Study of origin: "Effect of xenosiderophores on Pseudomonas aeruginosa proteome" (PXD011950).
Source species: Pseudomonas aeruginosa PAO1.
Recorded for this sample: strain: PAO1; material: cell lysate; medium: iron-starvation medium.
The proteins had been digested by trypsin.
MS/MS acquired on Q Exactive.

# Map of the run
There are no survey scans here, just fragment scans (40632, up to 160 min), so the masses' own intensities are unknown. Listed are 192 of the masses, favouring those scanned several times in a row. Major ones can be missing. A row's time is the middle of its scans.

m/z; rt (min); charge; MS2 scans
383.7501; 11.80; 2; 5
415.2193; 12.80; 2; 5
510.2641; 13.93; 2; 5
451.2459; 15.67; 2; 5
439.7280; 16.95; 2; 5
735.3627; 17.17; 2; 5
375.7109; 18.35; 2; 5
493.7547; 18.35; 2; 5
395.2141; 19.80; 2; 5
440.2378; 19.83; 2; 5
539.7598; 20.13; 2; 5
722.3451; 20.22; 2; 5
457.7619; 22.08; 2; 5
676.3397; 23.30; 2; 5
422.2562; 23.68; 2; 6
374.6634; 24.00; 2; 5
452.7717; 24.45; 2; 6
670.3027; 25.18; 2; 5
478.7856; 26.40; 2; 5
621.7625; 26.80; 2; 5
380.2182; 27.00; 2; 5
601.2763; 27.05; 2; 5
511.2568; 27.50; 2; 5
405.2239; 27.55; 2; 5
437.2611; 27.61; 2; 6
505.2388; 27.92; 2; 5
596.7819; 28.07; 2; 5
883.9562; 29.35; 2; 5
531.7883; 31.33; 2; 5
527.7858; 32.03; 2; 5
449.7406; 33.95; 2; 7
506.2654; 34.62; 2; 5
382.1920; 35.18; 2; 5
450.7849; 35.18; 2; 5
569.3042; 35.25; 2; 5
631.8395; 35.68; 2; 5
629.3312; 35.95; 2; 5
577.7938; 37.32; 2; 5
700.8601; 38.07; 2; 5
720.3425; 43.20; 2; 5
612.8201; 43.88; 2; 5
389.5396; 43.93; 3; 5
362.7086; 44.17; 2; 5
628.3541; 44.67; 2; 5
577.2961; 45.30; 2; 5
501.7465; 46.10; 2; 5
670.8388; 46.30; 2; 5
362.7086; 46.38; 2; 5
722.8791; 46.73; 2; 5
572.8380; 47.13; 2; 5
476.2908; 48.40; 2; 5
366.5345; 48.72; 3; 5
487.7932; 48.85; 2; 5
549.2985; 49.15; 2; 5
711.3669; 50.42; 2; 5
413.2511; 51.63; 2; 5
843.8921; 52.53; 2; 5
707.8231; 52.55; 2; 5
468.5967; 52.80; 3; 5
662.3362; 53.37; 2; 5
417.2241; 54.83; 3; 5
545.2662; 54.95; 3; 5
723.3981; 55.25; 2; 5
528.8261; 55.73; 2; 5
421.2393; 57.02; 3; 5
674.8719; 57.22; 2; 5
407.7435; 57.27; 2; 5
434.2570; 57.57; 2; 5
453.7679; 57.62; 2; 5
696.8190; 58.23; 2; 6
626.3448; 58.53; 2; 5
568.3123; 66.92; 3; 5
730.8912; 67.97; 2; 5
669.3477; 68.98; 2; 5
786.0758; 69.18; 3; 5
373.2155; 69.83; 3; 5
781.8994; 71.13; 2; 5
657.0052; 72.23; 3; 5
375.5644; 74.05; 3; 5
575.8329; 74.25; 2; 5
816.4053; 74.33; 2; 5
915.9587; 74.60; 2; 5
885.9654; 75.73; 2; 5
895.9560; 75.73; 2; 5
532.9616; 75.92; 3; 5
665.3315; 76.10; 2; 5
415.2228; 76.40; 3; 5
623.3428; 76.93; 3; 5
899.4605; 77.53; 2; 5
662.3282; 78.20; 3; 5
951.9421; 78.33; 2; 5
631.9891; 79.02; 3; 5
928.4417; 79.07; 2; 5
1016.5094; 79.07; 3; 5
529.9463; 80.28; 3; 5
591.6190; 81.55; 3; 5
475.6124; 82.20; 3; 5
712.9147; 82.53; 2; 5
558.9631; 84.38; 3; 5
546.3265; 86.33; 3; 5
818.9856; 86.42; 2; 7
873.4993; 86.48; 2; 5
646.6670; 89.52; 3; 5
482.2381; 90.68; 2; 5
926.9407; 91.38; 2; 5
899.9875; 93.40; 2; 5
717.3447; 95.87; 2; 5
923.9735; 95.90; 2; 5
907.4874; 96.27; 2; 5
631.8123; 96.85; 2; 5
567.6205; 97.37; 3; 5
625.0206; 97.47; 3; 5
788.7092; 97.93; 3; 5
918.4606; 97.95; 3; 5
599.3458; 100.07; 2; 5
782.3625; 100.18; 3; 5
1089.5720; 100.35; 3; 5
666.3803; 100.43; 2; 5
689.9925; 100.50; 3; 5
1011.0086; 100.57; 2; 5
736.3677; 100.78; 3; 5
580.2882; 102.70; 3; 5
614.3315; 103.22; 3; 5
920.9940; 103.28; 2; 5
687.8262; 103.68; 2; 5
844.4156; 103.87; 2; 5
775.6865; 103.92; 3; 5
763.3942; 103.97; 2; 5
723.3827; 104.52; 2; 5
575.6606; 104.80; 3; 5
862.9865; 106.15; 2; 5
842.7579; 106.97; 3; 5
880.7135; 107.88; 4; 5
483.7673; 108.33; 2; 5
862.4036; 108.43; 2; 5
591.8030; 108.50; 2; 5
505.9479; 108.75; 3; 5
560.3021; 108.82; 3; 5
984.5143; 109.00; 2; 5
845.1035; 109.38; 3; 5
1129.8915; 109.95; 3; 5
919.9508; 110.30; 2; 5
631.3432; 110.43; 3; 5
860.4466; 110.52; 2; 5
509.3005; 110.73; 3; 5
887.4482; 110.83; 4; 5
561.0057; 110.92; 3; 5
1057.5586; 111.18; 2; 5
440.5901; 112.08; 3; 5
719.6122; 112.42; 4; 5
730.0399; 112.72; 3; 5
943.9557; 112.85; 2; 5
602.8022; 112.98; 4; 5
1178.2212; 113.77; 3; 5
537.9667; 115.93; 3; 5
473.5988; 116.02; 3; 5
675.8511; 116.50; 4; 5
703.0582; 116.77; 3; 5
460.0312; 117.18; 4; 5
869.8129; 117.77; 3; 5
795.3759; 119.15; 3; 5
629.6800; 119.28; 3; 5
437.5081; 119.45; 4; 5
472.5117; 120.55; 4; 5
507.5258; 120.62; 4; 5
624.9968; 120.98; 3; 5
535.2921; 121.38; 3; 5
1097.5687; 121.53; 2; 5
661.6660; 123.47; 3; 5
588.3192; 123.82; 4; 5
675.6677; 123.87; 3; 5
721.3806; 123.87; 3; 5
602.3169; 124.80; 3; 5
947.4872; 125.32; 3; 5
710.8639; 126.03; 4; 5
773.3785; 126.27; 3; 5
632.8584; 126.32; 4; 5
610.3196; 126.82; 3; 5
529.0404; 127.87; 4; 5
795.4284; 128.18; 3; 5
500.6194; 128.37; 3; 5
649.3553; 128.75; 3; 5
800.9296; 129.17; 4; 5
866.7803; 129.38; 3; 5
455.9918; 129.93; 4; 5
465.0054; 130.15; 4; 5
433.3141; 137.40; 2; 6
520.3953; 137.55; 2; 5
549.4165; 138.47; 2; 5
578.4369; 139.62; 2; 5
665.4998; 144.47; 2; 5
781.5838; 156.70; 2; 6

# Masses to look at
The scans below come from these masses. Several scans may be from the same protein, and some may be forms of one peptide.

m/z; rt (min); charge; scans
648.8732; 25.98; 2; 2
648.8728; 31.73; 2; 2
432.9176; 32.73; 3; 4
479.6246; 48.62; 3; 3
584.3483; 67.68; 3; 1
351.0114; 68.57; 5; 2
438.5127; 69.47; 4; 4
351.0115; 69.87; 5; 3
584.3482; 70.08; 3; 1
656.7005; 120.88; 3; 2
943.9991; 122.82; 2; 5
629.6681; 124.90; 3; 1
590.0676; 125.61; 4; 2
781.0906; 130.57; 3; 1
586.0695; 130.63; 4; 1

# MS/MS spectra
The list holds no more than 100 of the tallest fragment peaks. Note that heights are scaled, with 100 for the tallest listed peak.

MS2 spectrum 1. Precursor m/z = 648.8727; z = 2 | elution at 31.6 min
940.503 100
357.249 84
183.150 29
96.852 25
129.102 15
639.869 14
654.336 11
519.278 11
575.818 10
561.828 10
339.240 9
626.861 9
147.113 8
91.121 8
Peak identities: y1-H2O at 129.102, y1 at 147.113, y3-H2O at 339.240, y3 at 357.249, b10(2+) at 519.278, b11(2+) at 575.818, parent-H2O(2+) at 639.869, b6 at 654.336, b9 at 940.503
ID: TGRNPQTGKPIK, 90%
From: DNA-binding protein HU-beta (hupB, P05384)

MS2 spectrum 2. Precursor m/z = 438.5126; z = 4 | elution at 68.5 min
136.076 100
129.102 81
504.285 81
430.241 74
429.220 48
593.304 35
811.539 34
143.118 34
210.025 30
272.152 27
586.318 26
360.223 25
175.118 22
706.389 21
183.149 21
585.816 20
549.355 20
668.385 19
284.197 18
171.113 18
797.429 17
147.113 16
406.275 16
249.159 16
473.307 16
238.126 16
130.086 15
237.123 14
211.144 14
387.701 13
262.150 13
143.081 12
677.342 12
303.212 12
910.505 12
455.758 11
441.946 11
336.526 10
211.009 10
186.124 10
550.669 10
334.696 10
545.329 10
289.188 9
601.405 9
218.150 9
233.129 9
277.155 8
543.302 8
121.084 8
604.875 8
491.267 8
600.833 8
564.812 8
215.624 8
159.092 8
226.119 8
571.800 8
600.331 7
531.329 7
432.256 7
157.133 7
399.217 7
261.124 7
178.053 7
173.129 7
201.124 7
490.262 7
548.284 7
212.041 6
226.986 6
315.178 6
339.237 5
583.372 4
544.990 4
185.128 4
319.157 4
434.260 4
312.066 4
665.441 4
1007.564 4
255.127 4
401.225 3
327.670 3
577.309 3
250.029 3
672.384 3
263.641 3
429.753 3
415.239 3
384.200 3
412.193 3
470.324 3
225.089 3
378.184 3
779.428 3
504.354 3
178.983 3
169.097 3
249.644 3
Peak identities: y1-H2O at 129.102, y1-NH3 at 130.086, y1 at 147.113, y2-NH3 at 201.124, y2 at 218.150, b5-NH3(2+) at 255.127, b5(2+) at 263.641, y3 at 289.188, b3 at 315.178, b6-NH3(2+) at 319.157, b6(2+) at 327.670, y4 at 360.223, a4 at 401.225, y8(2+) at 406.275, b4-NH3 at 412.193, b4 at 429.220, parent-NH3(4+) at 434.260, y9(2+) at 470.324, y5 at 473.307, y11(2+) at 549.355, y16(3+) at 550.669, y6 at 601.405, y12-NH3(2+) at 604.875, y8 at 811.539
ID: TGRNPQTGKPIKIAAAK, 99%
From: DNA-binding protein HU-beta (hupB, P05384)

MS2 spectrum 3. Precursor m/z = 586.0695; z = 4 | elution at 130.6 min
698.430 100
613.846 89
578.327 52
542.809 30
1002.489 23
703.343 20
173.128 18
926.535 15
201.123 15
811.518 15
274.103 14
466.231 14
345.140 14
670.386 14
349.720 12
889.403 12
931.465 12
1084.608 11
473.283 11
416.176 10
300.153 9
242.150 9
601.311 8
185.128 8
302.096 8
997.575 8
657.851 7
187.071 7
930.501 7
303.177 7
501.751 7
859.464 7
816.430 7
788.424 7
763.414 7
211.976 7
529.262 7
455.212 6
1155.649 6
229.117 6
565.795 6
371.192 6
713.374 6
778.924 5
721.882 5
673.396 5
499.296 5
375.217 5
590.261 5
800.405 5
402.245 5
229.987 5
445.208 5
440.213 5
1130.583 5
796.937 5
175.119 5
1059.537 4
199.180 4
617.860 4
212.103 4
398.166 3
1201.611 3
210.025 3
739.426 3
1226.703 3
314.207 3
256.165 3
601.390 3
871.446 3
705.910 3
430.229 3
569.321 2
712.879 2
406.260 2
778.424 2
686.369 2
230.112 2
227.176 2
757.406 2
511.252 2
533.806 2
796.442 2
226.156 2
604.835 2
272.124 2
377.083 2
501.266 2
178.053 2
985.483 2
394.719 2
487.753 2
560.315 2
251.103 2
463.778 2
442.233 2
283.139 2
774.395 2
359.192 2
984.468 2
Peak identities: y1 at 175.119, int. AI at 185.128, int. DA at 187.071, int. LI-CO at 199.180, int. AAS-H2O at 212.103, int. PK at 226.156, int. LI at 227.176, int. ID at 229.117, int. AAS at 230.112, int. AVA at 242.150, int. AIA at 256.165, int. SAD at 274.103, int. IDA at 300.153, y3 at 303.177, int. ASAD at 345.140, y7(2+) at 349.720, int. DAIA at 371.192, y4 at 402.245, y8(2+) at 406.260, y9(2+) at 463.778, b8(2+) at 466.231, y5 at 473.283, y10(2+) at 499.296, b9(2+) at 501.751, y11-H2O(2+) at 533.806, y11(2+) at 542.809, y12-H2O(2+) at 569.321, y12(2+) at 578.327, b5 at 590.261, y13-H2O(2+) at 604.835, y13(2+) at 613.846, y14(2+) at 670.386, y7 at 698.430, b6 at 703.343, y15(2+) at 705.910, y16(2+) at 763.414, y8 at 811.518, b7 at 816.430, y9 at 926.535, b8 at 931.465, b9-H2O at 984.468, y10 at 997.575, b9 at 1002.489, y11 at 1084.608, y12 at 1155.649
ID: MNKSELIDAIAASADIPKAVAGR, 99%
From: DNA-binding protein HU-beta (hupB, P05384)
Probably mixed in: SLLQLAAEAADLADKAR [z=3] - b2 at 201.123, b3 at 314.207, y5 at 560.315, y6 at 673.396, y7 at 788.424, y8 at 859.464, y9 at 930.501, y10 at 1059.537, y11 at 1130.583, y12 at 1201.611

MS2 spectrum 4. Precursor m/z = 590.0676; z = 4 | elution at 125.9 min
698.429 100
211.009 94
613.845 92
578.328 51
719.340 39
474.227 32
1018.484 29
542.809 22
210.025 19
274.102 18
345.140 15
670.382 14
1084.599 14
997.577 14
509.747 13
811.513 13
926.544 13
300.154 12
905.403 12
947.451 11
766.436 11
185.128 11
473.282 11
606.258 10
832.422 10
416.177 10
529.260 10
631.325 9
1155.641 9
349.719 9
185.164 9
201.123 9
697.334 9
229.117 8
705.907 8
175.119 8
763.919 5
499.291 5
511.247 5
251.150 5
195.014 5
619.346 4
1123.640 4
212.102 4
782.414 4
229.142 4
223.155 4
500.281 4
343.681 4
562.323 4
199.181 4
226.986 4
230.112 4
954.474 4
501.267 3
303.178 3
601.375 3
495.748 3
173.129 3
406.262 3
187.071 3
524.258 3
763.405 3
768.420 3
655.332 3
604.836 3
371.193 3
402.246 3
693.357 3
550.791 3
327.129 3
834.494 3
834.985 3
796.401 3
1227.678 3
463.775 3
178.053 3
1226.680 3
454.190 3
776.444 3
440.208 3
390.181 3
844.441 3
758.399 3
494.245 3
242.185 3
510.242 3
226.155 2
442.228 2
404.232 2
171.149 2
Relative to scan 3, the neutral mass is about 15.99 Da heavier. Recurring here: that scan's y10(2+), y11, y11(2+), y12, y12(2+), y13(2+), y14(2+) and y15(2+). Shifted by that mass, divided by the ion's charge: scan 3's b5 to 606.258, b6 to 719.340, b7 to 832.422, b8 to 947.451, b8(2+) to 474.227.
Peak identities: y1 at 175.119, int. AI at 185.128, int. DA at 187.071, int. ID-CO at 201.123, int. AAS-H2O at 212.102, int. PK at 226.155, int. ID at 229.117, int. AAS at 230.112, int. SAD at 274.102, int. IDA at 300.154, y3 at 303.178, int. ASAD at 345.140, y7(2+) at 349.719, int. DAIA at 371.193, b3 at 390.181, y4 at 402.246, y8(2+) at 406.262, y9(2+) at 463.775, y5 at 473.282, b8(2+) at 474.227, y10(2+) at 499.291, b9(2+) at 509.747, y11(2+) at 542.809, y12(2+) at 578.328, y6 at 601.375, y13-H2O(2+) at 604.836, b5 at 606.258, y13(2+) at 613.845, y14(2+) at 670.382, y7 at 698.429, y15(2+) at 705.907, b6 at 719.340, b7-CH4SO at 768.420, y8 at 811.513, b7 at 832.422, y9 at 926.544, b8 at 947.451, y10 at 997.577, b9 at 1018.484, y11 at 1084.599, y12 at 1155.641, y13 at 1226.680, y13 M+1 at 1227.678
ID: M[Oxidation]NKSELIDAIAASADIPKAVAGR, 99%
From: DNA-binding protein HU-beta (hupB, P05384)

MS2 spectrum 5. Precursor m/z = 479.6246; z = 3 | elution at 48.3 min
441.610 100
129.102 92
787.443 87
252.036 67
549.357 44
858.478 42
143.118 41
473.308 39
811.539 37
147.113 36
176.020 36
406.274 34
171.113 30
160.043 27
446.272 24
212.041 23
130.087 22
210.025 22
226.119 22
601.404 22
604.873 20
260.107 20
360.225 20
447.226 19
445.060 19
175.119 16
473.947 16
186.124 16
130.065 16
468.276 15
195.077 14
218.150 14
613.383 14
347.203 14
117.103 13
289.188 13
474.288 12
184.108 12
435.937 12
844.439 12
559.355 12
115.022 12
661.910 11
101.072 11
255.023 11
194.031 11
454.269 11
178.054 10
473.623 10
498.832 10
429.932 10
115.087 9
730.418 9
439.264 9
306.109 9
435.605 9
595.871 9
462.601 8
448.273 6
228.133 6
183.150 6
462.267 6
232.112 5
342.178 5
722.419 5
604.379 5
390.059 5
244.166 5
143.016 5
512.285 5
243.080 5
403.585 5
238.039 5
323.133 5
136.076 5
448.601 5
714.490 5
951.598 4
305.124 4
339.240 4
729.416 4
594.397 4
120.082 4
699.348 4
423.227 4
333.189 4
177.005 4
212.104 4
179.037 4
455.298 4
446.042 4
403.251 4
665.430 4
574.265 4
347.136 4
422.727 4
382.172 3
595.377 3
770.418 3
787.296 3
Compared with scan 2, this peptide measures about 314.17 Da lighter. Recurring here: scan 2's y2, y3, y4, y5, y6, y8, y8(2+) and y11(2+).
Peak identities: immonium Q at 101.072, y1-H2O at 129.102, y1-NH3 at 130.087, y1 at 147.113, a2 at 184.108, b2-NH3 at 195.077, b2 at 212.104, y2 at 218.150, y3 at 289.188, b3-NH3 at 323.133, int. KPI at 339.240, y4 at 360.225, y8(2+) at 406.274, y13(3+) at 441.610, y5 at 473.308, parent-H2O(3+) at 473.623, parent-NH3(3+) at 473.947, y10(2+) at 498.832, int. PQTGK at 512.285, y11(2+) at 549.357, int. PIKIAA at 594.397, y6 at 601.404, y12-H2O(2+) at 604.379, y12-NH3(2+) at 604.873, y12(2+) at 613.383, y13(2+) at 661.910, y7 at 714.490, y8 at 811.539
ID: NPQTGKPIKIAAAK, 99%
From: DNA-binding protein HU-beta (hupB, P05384)

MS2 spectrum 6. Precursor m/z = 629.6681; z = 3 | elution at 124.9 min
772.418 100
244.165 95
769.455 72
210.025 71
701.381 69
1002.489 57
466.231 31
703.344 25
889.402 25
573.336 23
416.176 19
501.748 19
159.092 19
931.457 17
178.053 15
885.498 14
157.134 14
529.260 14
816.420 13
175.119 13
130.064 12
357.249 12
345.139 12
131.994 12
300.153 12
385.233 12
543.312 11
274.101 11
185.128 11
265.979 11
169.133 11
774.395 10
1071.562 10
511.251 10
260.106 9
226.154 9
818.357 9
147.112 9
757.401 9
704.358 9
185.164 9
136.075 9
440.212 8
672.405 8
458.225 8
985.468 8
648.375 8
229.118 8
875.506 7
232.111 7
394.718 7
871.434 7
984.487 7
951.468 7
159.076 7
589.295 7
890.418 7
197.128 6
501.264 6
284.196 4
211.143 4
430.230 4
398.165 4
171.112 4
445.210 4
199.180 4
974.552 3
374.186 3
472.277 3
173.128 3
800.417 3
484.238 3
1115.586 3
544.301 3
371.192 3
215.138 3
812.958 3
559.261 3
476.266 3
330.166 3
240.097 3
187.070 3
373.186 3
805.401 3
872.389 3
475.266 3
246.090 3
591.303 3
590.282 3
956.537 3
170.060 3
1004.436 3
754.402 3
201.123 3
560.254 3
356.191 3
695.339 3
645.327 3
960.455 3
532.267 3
Against scan 3, the neutral mass is about 454.27 Da lighter. The peaks in common include scan 3's b6, b7, b8, b8(2+), b9 and b9(2+). Shifted by that mass: that scan's y7 to 244.165 (y2 here), y8 to 357.249 (y3 here), y9 to 472.277 (y4 here), y10 to 543.312 (y5 here), y12 to 701.381 (y7 here).
Peak identities: y1 at 147.112, int. AI-CO at 157.134, int. AS at 159.076, int. AI at 185.128, int. DA at 187.070, int. ID-CO at 201.123, int. IP at 211.143, y2-H2O at 226.154, int. ID at 229.118, y2 at 244.165, b2 at 246.090, int. SAD at 274.101, int. IDA at 300.153, int. SEL at 330.166, int. ASAD at 345.139, y3 at 357.249, int. DAIA at 371.192, b3 at 374.186, b8(2+) at 466.231, y4 at 472.277, b9(2+) at 501.748, y5 at 543.312, y7 at 701.381, b6 at 703.344, y8-H2O at 754.402, y15(2+) at 757.401, y8 at 772.418, b7 at 816.420, y9 at 885.498, b8 at 931.457, y10 at 956.537, b9-H2O at 984.487, b9-NH3 at 985.468, b9 at 1002.489, y11 at 1071.562, b10 at 1115.586
ID: MNKSELIDAIAASADIPK, 99%
From: DNA-binding protein HU-beta (hupB, P05384)

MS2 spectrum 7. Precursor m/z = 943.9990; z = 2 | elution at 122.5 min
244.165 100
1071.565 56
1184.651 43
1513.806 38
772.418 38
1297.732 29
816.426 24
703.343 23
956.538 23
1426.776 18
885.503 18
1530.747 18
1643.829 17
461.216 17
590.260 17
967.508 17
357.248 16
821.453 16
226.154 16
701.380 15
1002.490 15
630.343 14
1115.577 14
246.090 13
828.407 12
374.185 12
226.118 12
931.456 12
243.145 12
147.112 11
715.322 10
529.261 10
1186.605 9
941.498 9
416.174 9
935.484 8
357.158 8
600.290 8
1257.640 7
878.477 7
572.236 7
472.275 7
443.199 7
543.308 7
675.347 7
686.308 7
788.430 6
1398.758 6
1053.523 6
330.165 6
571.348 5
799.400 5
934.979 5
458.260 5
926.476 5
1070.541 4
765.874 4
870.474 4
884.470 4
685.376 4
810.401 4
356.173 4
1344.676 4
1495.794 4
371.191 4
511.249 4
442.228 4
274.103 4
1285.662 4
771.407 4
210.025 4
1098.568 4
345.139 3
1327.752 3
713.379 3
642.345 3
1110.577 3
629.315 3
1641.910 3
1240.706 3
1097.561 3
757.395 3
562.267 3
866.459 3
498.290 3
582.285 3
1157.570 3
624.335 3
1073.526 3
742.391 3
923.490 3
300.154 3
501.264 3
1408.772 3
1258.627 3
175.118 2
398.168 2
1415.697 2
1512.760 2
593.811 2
Same neutral mass as scan 6, in a different charge state, but 2 min earlier. Recurring here: scan 6's y3, y4, y5, y7, y8, y9, y10 and y11.
Peak identities: y1 at 147.112, y2-H2O at 226.154, int. NK at 243.145, y2 at 244.165, b2 at 246.090, int. SAD at 274.103, int. IDA at 300.154, int. SEL at 330.165, int. ASAD at 345.139, b3-H2O at 356.173, b3-NH3 at 357.158, y3 at 357.248, int. DAIA at 371.191, b3 at 374.185, int. KSEL at 458.260, b4 at 461.216, y4 at 472.275, y5 at 543.308, a5 at 562.267, b5 at 590.260, b11(2+) at 593.811, y6 at 630.343, a6 at 675.347, y7 at 701.380, b6 at 703.343, b15(2+) at 765.874, y8 at 772.418, a7 at 788.430, b7-NH3 at 799.400, b7 at 816.426, y16(2+) at 821.453, y17(2+) at 878.477, y9 at 885.503, b8 at 931.456, parent-NH3(2+) at 935.484, y10 at 956.538, b9 at 1002.490, y11 at 1071.565, b10-H2O at 1097.561, b10-H2O M+1 at 1098.568, b10 at 1115.577, y12 at 1184.651, b11 at 1186.605, b12 at 1257.640, y13 at 1297.732, b13 at 1344.676, y14-H2O at 1408.772, y14 at 1426.776, y15-H2O at 1495.794, y15 at 1513.806, b15 at 1530.747, y16 at 1641.910, b16 at 1643.829
ID: MNKSELIDAIAASADIPK, 99%
From: DNA-binding protein HU-beta (hupB, P05384)

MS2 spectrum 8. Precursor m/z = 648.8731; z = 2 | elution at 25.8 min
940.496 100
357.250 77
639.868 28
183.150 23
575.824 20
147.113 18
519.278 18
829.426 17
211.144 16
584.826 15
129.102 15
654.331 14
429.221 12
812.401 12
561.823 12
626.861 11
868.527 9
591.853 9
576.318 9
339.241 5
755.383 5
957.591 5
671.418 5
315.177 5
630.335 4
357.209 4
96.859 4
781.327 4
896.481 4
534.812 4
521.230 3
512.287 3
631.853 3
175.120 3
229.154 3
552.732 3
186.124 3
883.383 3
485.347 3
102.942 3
Same precursor as scan 1, but 6 min earlier. Recurring here: that scan's b6, b9, b10(2+), b11(2+), y1 and y3.
Peak identities: y1-H2O at 129.102, y1 at 147.113, int. PI-CO at 183.150, int. GK at 186.124, int. PI at 211.144, b3 at 315.177, y3-H2O at 339.241, y3 at 357.250, b4 at 429.221, y4 at 485.347, b10(2+) at 519.278, b11(2+) at 575.824, parent-H2O(2+) at 639.868, b6 at 654.331, b7 at 755.383, b8 at 812.401, y8 at 868.527, b9 at 940.496
ID: TGRNPQTGKPIK, 99%
From: DNA-binding protein HU-beta (hupB, P05384)

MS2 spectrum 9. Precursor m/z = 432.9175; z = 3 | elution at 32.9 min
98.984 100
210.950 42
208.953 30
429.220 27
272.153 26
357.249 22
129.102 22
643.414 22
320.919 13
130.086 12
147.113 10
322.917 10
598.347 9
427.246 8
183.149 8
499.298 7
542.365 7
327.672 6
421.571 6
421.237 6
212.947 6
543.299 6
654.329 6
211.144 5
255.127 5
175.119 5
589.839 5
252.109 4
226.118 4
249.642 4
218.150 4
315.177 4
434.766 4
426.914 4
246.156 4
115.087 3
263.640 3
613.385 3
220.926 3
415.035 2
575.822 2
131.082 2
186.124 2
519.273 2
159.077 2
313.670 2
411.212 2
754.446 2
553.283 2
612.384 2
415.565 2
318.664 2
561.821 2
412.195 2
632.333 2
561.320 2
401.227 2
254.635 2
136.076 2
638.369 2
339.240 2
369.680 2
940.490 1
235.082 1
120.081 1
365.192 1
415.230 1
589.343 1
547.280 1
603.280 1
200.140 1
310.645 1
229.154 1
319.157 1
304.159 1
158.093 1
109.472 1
The same neutral mass as scan 1, at another charge. The peaks in common include that scan's b6, b9, b10(2+), b11(2+), y1 and y3.
Peak identities: y1-H2O at 129.102, y1-NH3 at 130.086, a2 at 131.082, y1 at 147.113, b3(2+) at 158.093, b2 at 159.077, b5-H2O(2+) at 254.635, b5-NH3(2+) at 255.127, b5(2+) at 263.640, b3 at 315.177, b6-H2O(2+) at 318.664, b6-NH3(2+) at 319.157, b6(2+) at 327.672, y3-H2O at 339.240, y3 at 357.249, b7-NH3(2+) at 369.680, a4 at 401.227, b4-H2O at 411.212, b4-NH3 at 412.195, int. QTGK at 415.230, parent-H2O(3+) at 426.914, parent-NH3(3+) at 427.246, b4 at 429.220, y8(2+) at 434.766, b10(2+) at 519.273, y5 at 542.365, y10-NH3(2+) at 561.320, y10-NH3(2+) M+1 at 561.821, b11(2+) at 575.822, y11-H2O(2+) at 589.343, y11-NH3(2+) at 589.839, y11(2+) at 598.347, y6 at 643.414, b6 at 654.329, y7-NH3 at 754.446, b9 at 940.490
ID: TGRNPQTGKPIK, 99%
From: DNA-binding protein HU-beta (hupB, P05384)

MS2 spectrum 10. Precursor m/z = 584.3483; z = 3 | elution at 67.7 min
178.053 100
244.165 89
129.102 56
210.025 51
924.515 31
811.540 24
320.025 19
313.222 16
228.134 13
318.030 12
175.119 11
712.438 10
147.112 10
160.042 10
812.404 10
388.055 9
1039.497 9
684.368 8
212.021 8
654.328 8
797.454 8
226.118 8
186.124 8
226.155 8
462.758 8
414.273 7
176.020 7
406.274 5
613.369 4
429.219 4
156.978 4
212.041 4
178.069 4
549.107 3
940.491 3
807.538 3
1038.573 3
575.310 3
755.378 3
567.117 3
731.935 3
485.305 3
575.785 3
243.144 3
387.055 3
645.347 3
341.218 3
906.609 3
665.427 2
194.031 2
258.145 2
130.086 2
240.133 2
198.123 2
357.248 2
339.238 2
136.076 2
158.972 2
The same neutral mass as scan 2, in a different charge state. Recurring here: that scan's b4, y1, y8 and y8(2+).
Peak identities: y1-H2O at 129.102, y1-NH3 at 130.086, y1 at 147.112, y8(2+) at 406.274, b4 at 429.219, b6 at 654.328, b14(2+) at 731.935, b7 at 755.378, y8 at 811.540, b8 at 812.404, b9 at 940.491
ID: TGRNPQTGKPIKIAAAK, 90%
From: DNA-binding protein HU-beta (hupB, P05384)

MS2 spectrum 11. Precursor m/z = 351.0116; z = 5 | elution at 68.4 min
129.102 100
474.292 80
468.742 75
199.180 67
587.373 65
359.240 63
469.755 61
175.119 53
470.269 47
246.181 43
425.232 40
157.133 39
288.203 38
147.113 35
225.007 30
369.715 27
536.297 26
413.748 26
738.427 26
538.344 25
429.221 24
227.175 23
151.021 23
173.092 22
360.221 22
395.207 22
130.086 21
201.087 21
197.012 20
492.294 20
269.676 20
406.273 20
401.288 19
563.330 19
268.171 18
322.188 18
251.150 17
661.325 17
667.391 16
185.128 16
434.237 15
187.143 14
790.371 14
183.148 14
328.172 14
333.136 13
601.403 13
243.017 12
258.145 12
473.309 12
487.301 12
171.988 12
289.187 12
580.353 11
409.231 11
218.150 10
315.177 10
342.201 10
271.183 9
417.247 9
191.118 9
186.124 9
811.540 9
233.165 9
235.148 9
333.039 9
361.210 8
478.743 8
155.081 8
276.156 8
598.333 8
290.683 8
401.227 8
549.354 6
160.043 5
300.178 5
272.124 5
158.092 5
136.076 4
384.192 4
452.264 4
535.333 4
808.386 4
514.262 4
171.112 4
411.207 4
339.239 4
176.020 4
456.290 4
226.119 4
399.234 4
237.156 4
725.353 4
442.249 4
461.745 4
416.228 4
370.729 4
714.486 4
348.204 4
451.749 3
Same neutral mass as scan 2, at another charge and at about the same time. Shared peaks include that scan's y2, y3, y4, y5, y6, y8, y8(2+) and y11(2+).
Peak identities: y1-H2O at 129.102, y1-NH3 at 130.086, y1 at 147.113, b3(2+) at 158.092, y2 at 218.150, y5(2+) at 237.156, y8(3+) at 271.183, y3 at 289.187, b3 at 315.177, y4 at 360.221, a4 at 401.227, y8(2+) at 406.273, b4-H2O at 411.207, b4 at 429.221, b9-H2O(2+) at 461.745, y5 at 473.309, y11(2+) at 549.354, y6 at 601.403, y7 at 714.486, y8 at 811.540
ID: TGRNPQTGKPIKIAAAK, 90%
From: DNA-binding protein HU-beta (hupB, P05384)
Probably mixed in: LAEAEHLLR [z=3] - y1 at 175.119, b2 at 185.128, y2 at 288.203, y3 at 401.288, y4 at 538.344, y5 at 667.391, y6 at 738.427

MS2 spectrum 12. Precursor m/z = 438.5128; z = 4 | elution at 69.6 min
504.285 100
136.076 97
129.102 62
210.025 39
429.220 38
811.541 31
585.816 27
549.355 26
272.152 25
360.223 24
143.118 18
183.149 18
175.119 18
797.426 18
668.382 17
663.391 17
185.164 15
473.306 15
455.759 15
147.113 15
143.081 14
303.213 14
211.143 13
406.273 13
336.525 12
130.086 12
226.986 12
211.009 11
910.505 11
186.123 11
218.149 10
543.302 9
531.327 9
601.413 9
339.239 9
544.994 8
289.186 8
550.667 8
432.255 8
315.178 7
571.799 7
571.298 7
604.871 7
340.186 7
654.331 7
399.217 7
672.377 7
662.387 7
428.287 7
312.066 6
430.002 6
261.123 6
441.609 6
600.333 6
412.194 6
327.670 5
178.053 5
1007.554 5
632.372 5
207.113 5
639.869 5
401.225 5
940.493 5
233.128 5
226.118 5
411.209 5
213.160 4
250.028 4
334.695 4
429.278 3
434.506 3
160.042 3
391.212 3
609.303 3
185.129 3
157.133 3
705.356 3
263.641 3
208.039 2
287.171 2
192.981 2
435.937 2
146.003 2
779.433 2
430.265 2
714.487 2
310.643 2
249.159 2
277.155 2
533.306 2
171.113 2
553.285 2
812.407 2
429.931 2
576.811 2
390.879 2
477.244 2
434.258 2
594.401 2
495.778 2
The same neutral mass as scan 11, in a different charge state. Recurring here: scan 11's y2, y3, y4, y5, y7, y8, y8(2+) and y11(2+).
Peak identities: y1-H2O at 129.102, y1-NH3 at 130.086, y1 at 147.113, y2 at 218.149, b5(2+) at 263.641, int. TGK at 287.171, y3 at 289.186, b3 at 315.178, b6(2+) at 327.670, int. KPI at 339.239, y4 at 360.223, a4 at 401.225, y8(2+) at 406.273, b4-H2O at 411.209, b4-NH3 at 412.194, b4 at 429.220, parent-NH3(4+) at 434.258, parent-NH3(4+) M+1 at 434.506, y13(3+) at 441.609, y5 at 473.306, y11(2+) at 549.355, y16(3+) at 550.667, int. PIKIAA at 594.401, y12-NH3(2+) at 604.871, b12(2+) at 639.869, b6 at 654.331, y7 at 714.487, y8 at 811.541, b8 at 812.407, b9 at 940.493
ID: TGRNPQTGKPIKIAAAK, 99%
From: DNA-binding protein HU-beta (hupB, P05384)

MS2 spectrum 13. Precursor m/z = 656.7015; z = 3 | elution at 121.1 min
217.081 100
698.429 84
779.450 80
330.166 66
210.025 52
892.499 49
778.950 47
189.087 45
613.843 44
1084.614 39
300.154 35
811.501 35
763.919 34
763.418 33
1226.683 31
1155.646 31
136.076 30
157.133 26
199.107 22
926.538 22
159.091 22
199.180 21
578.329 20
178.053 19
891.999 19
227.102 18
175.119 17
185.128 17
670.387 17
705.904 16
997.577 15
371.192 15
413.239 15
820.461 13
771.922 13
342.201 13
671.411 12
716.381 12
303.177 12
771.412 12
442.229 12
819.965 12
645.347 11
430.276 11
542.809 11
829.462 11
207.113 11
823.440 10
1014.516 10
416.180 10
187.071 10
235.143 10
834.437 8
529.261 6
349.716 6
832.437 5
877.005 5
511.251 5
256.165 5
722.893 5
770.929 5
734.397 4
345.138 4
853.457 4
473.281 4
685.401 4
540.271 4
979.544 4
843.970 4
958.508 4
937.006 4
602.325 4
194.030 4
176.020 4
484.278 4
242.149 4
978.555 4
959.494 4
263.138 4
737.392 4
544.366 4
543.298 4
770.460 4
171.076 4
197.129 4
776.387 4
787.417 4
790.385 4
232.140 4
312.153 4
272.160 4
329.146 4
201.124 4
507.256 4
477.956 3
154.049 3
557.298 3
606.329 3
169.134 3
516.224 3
Against scan 3, the neutral mass is about 373.17 Da lighter. Shared peaks include that scan's y11, y11(2+), y12, y12(2+), y13(2+), y14(2+), y15(2+) and y16(2+).
Peak identities: int. AI-CO at 157.133, y1 at 175.119, int. AI at 185.128, int. DA at 187.071, a2 at 189.087, b2 at 217.081, y2 at 232.140, int. AVA at 242.149, int. AIA at 256.165, int. IDA at 300.154, y3 at 303.177, b3-H2O at 312.153, b3 at 330.166, int. LID at 342.201, int. ASAD at 345.138, y7(2+) at 349.716, int. DAIA at 371.192, int. LIDA at 413.239, y5 at 473.281, b5-H2O at 540.271, y11(2+) at 542.809, y12(2+) at 578.329, y13(2+) at 613.843, y14(2+) at 670.387, y7 at 698.429, y15(2+) at 705.904, y16(2+) at 763.418, y16(2+) M+1 at 763.919, y17(2+) at 819.965, y17(2+) M+1 at 820.461, y9 at 926.538, y10 at 997.577, y11 at 1084.614, y12 at 1155.646, y13 at 1226.683
ID: SELIDAIAASADIPKAVAGR, 90%
From: DNA-binding protein HU-beta (hupB, P05384)

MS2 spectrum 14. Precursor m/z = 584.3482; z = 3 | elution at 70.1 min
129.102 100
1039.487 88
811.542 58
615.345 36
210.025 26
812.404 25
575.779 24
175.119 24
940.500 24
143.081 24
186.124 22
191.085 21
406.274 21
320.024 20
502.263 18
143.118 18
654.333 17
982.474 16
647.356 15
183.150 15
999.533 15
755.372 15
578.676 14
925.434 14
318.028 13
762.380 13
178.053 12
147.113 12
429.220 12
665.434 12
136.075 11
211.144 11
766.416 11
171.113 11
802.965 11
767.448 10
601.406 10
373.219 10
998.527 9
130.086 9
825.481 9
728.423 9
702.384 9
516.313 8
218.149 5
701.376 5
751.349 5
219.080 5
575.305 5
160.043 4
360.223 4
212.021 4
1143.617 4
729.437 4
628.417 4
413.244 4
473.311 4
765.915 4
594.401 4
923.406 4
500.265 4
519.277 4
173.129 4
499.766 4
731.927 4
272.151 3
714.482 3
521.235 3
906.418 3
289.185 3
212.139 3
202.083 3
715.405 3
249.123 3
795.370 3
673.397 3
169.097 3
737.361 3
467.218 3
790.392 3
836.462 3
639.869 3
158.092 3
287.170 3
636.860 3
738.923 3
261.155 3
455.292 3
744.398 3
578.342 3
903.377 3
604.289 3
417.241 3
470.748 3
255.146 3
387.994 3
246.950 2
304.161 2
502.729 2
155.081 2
Same precursor as scan 10, but 2 min later. The peaks in common include scan 10's b6, b7, b8, b9, b14(2+), y1, y8 and y8(2+).
Peak identities: y1-H2O at 129.102, y1-NH3 at 130.086, y1 at 147.113, b3(2+) at 158.092, y2 at 218.149, int. TGK at 287.170, y3 at 289.185, y4 at 360.223, y8(2+) at 406.274, b4 at 429.220, b9(2+) at 470.748, y5 at 473.311, b10(2+) at 519.277, parent-H2O(3+) at 578.342, parent-NH3(3+) at 578.676, int. PIKIAA at 594.401, y6 at 601.406, b12(2+) at 639.869, b6 at 654.333, y7 at 714.482, b14(2+) at 731.927, b7-H2O at 737.361, b7 at 755.372, b15(2+) at 767.448, b8-NH3 at 795.370, b16(2+) at 802.965, y8 at 811.542, b8 at 812.404, y16(2+) at 825.481, b9 at 940.500
ID: TGRNPQTGKPIKIAAAK, 99%
From: DNA-binding protein HU-beta (hupB, P05384)
Probably mixed in: KGGYDMVIER [z=2] - y1 at 175.119, b2 at 186.124, y2 at 304.161, y4 at 516.313, b5 at 521.235, y5 at 647.356, b7 at 751.349, y6 at 762.380, y9 at 1039.487

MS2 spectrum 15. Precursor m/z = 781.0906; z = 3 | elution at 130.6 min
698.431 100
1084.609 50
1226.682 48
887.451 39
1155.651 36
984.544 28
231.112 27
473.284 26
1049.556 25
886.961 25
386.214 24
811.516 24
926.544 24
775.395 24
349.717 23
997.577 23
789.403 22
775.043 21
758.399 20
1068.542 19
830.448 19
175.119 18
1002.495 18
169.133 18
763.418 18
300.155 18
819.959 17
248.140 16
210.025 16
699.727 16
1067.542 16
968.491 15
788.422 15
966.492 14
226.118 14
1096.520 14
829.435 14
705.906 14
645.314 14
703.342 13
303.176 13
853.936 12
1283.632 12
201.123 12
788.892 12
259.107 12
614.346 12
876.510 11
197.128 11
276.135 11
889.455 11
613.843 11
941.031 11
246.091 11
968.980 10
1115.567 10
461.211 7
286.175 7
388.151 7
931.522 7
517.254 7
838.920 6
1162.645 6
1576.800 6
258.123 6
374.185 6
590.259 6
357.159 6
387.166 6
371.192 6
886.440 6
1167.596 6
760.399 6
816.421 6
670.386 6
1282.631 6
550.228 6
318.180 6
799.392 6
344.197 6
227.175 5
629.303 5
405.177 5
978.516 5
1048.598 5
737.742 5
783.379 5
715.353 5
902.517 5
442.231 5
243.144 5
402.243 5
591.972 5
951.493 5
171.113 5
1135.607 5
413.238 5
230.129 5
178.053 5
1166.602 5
Same neutral mass as scan 3, at another charge and at about the same time. Recurring here: that scan's y9, y10, y11, y12, y13(2+), y14(2+), y15(2+) and y16(2+).
Peak identities: int. AV at 171.113, y1 at 175.119, int. LI at 227.175, b4(2+) at 231.112, int. NK at 243.144, b2 at 246.091, int. IDA at 300.155, y3 at 303.176, y7(2+) at 349.717, b3-NH3 at 357.159, int. DAIA at 371.192, b3 at 374.185, y4 at 402.243, int. LIDA at 413.238, b4 at 461.211, y5 at 473.284, b5 at 590.259, y13(2+) at 613.843, y13(2+) M+1 at 614.346, y14(2+) at 670.386, y7 at 698.431, b6 at 703.342, y15(2+) at 705.906, y16(2+) at 763.418, b7-NH3 at 799.392, y8 at 811.516, b7 at 816.421, y17(2+) at 819.959, y18(2+) at 876.510, y9 at 926.544, y19(2+) at 941.031, y20(2+) at 984.544, y10 at 997.577, b9 at 1002.495, y21(2+) at 1048.598, y11 at 1084.609, b10 at 1115.567, y12 at 1155.651, y13 at 1226.682
ID: MNKSELIDAIAASADIPKAVAGR, 99%
From: DNA-binding protein HU-beta (hupB, P05384)
Probably mixed in: QFEYPVFFDVTHALQMPGGR [z=3] - b2 at 276.135, y4 at 386.214, b3 at 405.177, y5 at 517.254, y6 at 645.314, y7 at 758.399, y8 at 829.435, y9 at 966.492, y10 at 1067.542, y11 at 1166.602

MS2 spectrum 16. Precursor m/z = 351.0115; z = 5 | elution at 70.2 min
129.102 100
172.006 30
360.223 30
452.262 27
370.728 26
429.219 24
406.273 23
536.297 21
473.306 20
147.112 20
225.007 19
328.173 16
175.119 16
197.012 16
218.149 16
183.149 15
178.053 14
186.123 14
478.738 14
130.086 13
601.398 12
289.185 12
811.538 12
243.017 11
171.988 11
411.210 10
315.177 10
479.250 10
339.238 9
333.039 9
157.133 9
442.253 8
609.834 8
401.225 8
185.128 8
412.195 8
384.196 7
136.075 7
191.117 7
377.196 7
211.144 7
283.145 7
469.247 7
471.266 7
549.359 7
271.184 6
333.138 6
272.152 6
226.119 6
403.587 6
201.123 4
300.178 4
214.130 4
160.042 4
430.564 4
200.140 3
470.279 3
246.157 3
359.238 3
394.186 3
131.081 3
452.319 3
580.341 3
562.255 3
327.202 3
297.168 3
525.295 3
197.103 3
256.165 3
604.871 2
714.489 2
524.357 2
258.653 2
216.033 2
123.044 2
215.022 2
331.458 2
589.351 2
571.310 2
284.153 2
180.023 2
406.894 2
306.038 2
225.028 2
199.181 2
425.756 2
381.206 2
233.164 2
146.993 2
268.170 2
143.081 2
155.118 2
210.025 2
The same neutral mass as scan 2, at another charge, but 2 min later. The peaks in common include that scan's y2, y3, y4, y5, y6, y8, y8(2+) and y11(2+).
Peak identities: y1-H2O at 129.102, y1-NH3 at 130.086, a2 at 131.081, y1 at 147.112, y2-H2O at 200.140, y2-NH3 at 201.123, y2 at 218.149, int. IAA at 256.165, y8(3+) at 271.184, y3 at 289.185, b3-H2O at 297.168, b3 at 315.177, int. IAAA at 327.202, int. GRN at 328.173, int. KPI at 339.238, y4 at 360.223, a4 at 401.225, y8(2+) at 406.273, b4-H2O at 411.210, b4-NH3 at 412.195, b4 at 429.219, int. PIKI at 452.319, y5 at 473.306, y11(2+) at 549.359, y6 at 601.398, y12-NH3(2+) at 604.871, y7 at 714.489, y8 at 811.538
ID: TGRNPQTGKPIKIAAAK, 99%
From: DNA-binding protein HU-beta (hupB, P05384)

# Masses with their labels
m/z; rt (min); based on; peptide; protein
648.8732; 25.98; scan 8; TGRNPQTGKPIK; hupB
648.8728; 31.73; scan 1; TGRNPQTGKPIK; hupB
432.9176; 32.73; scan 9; TGRNPQTGKPIK; hupB
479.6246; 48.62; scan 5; NPQTGKPIKIAAAK; hupB
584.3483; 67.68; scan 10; TGRNPQTGKPIKIAAAK; hupB
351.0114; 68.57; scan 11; TGRNPQTGKPIKIAAAK; hupB
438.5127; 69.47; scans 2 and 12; TGRNPQTGKPIKIAAAK; hupB
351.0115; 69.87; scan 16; TGRNPQTGKPIKIAAAK; hupB
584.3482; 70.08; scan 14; TGRNPQTGKPIKIAAAK; hupB
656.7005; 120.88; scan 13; SELIDAIAASADIPKAVAGR; hupB
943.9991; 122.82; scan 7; MNKSELIDAIAASADIPK; hupB
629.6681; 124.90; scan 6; MNKSELIDAIAASADIPK; hupB
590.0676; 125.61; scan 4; M[Oxidation]NKSELIDAIAASADIPKAVAGR; hupB
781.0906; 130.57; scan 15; MNKSELIDAIAASADIPKAVAGR; hupB
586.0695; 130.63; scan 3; MNKSELIDAIAASADIPKAVAGR; hupB

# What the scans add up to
- Scans 1, 2, 3, 4, 5, 6, 7, 8, 9, 10, 11, 12, 13, 14, 15 and 16: 6 peptides of DNA-binding protein HU-beta (hupB, P05384). These scans cover residues 1-23 and 59-75 of its 90 residues.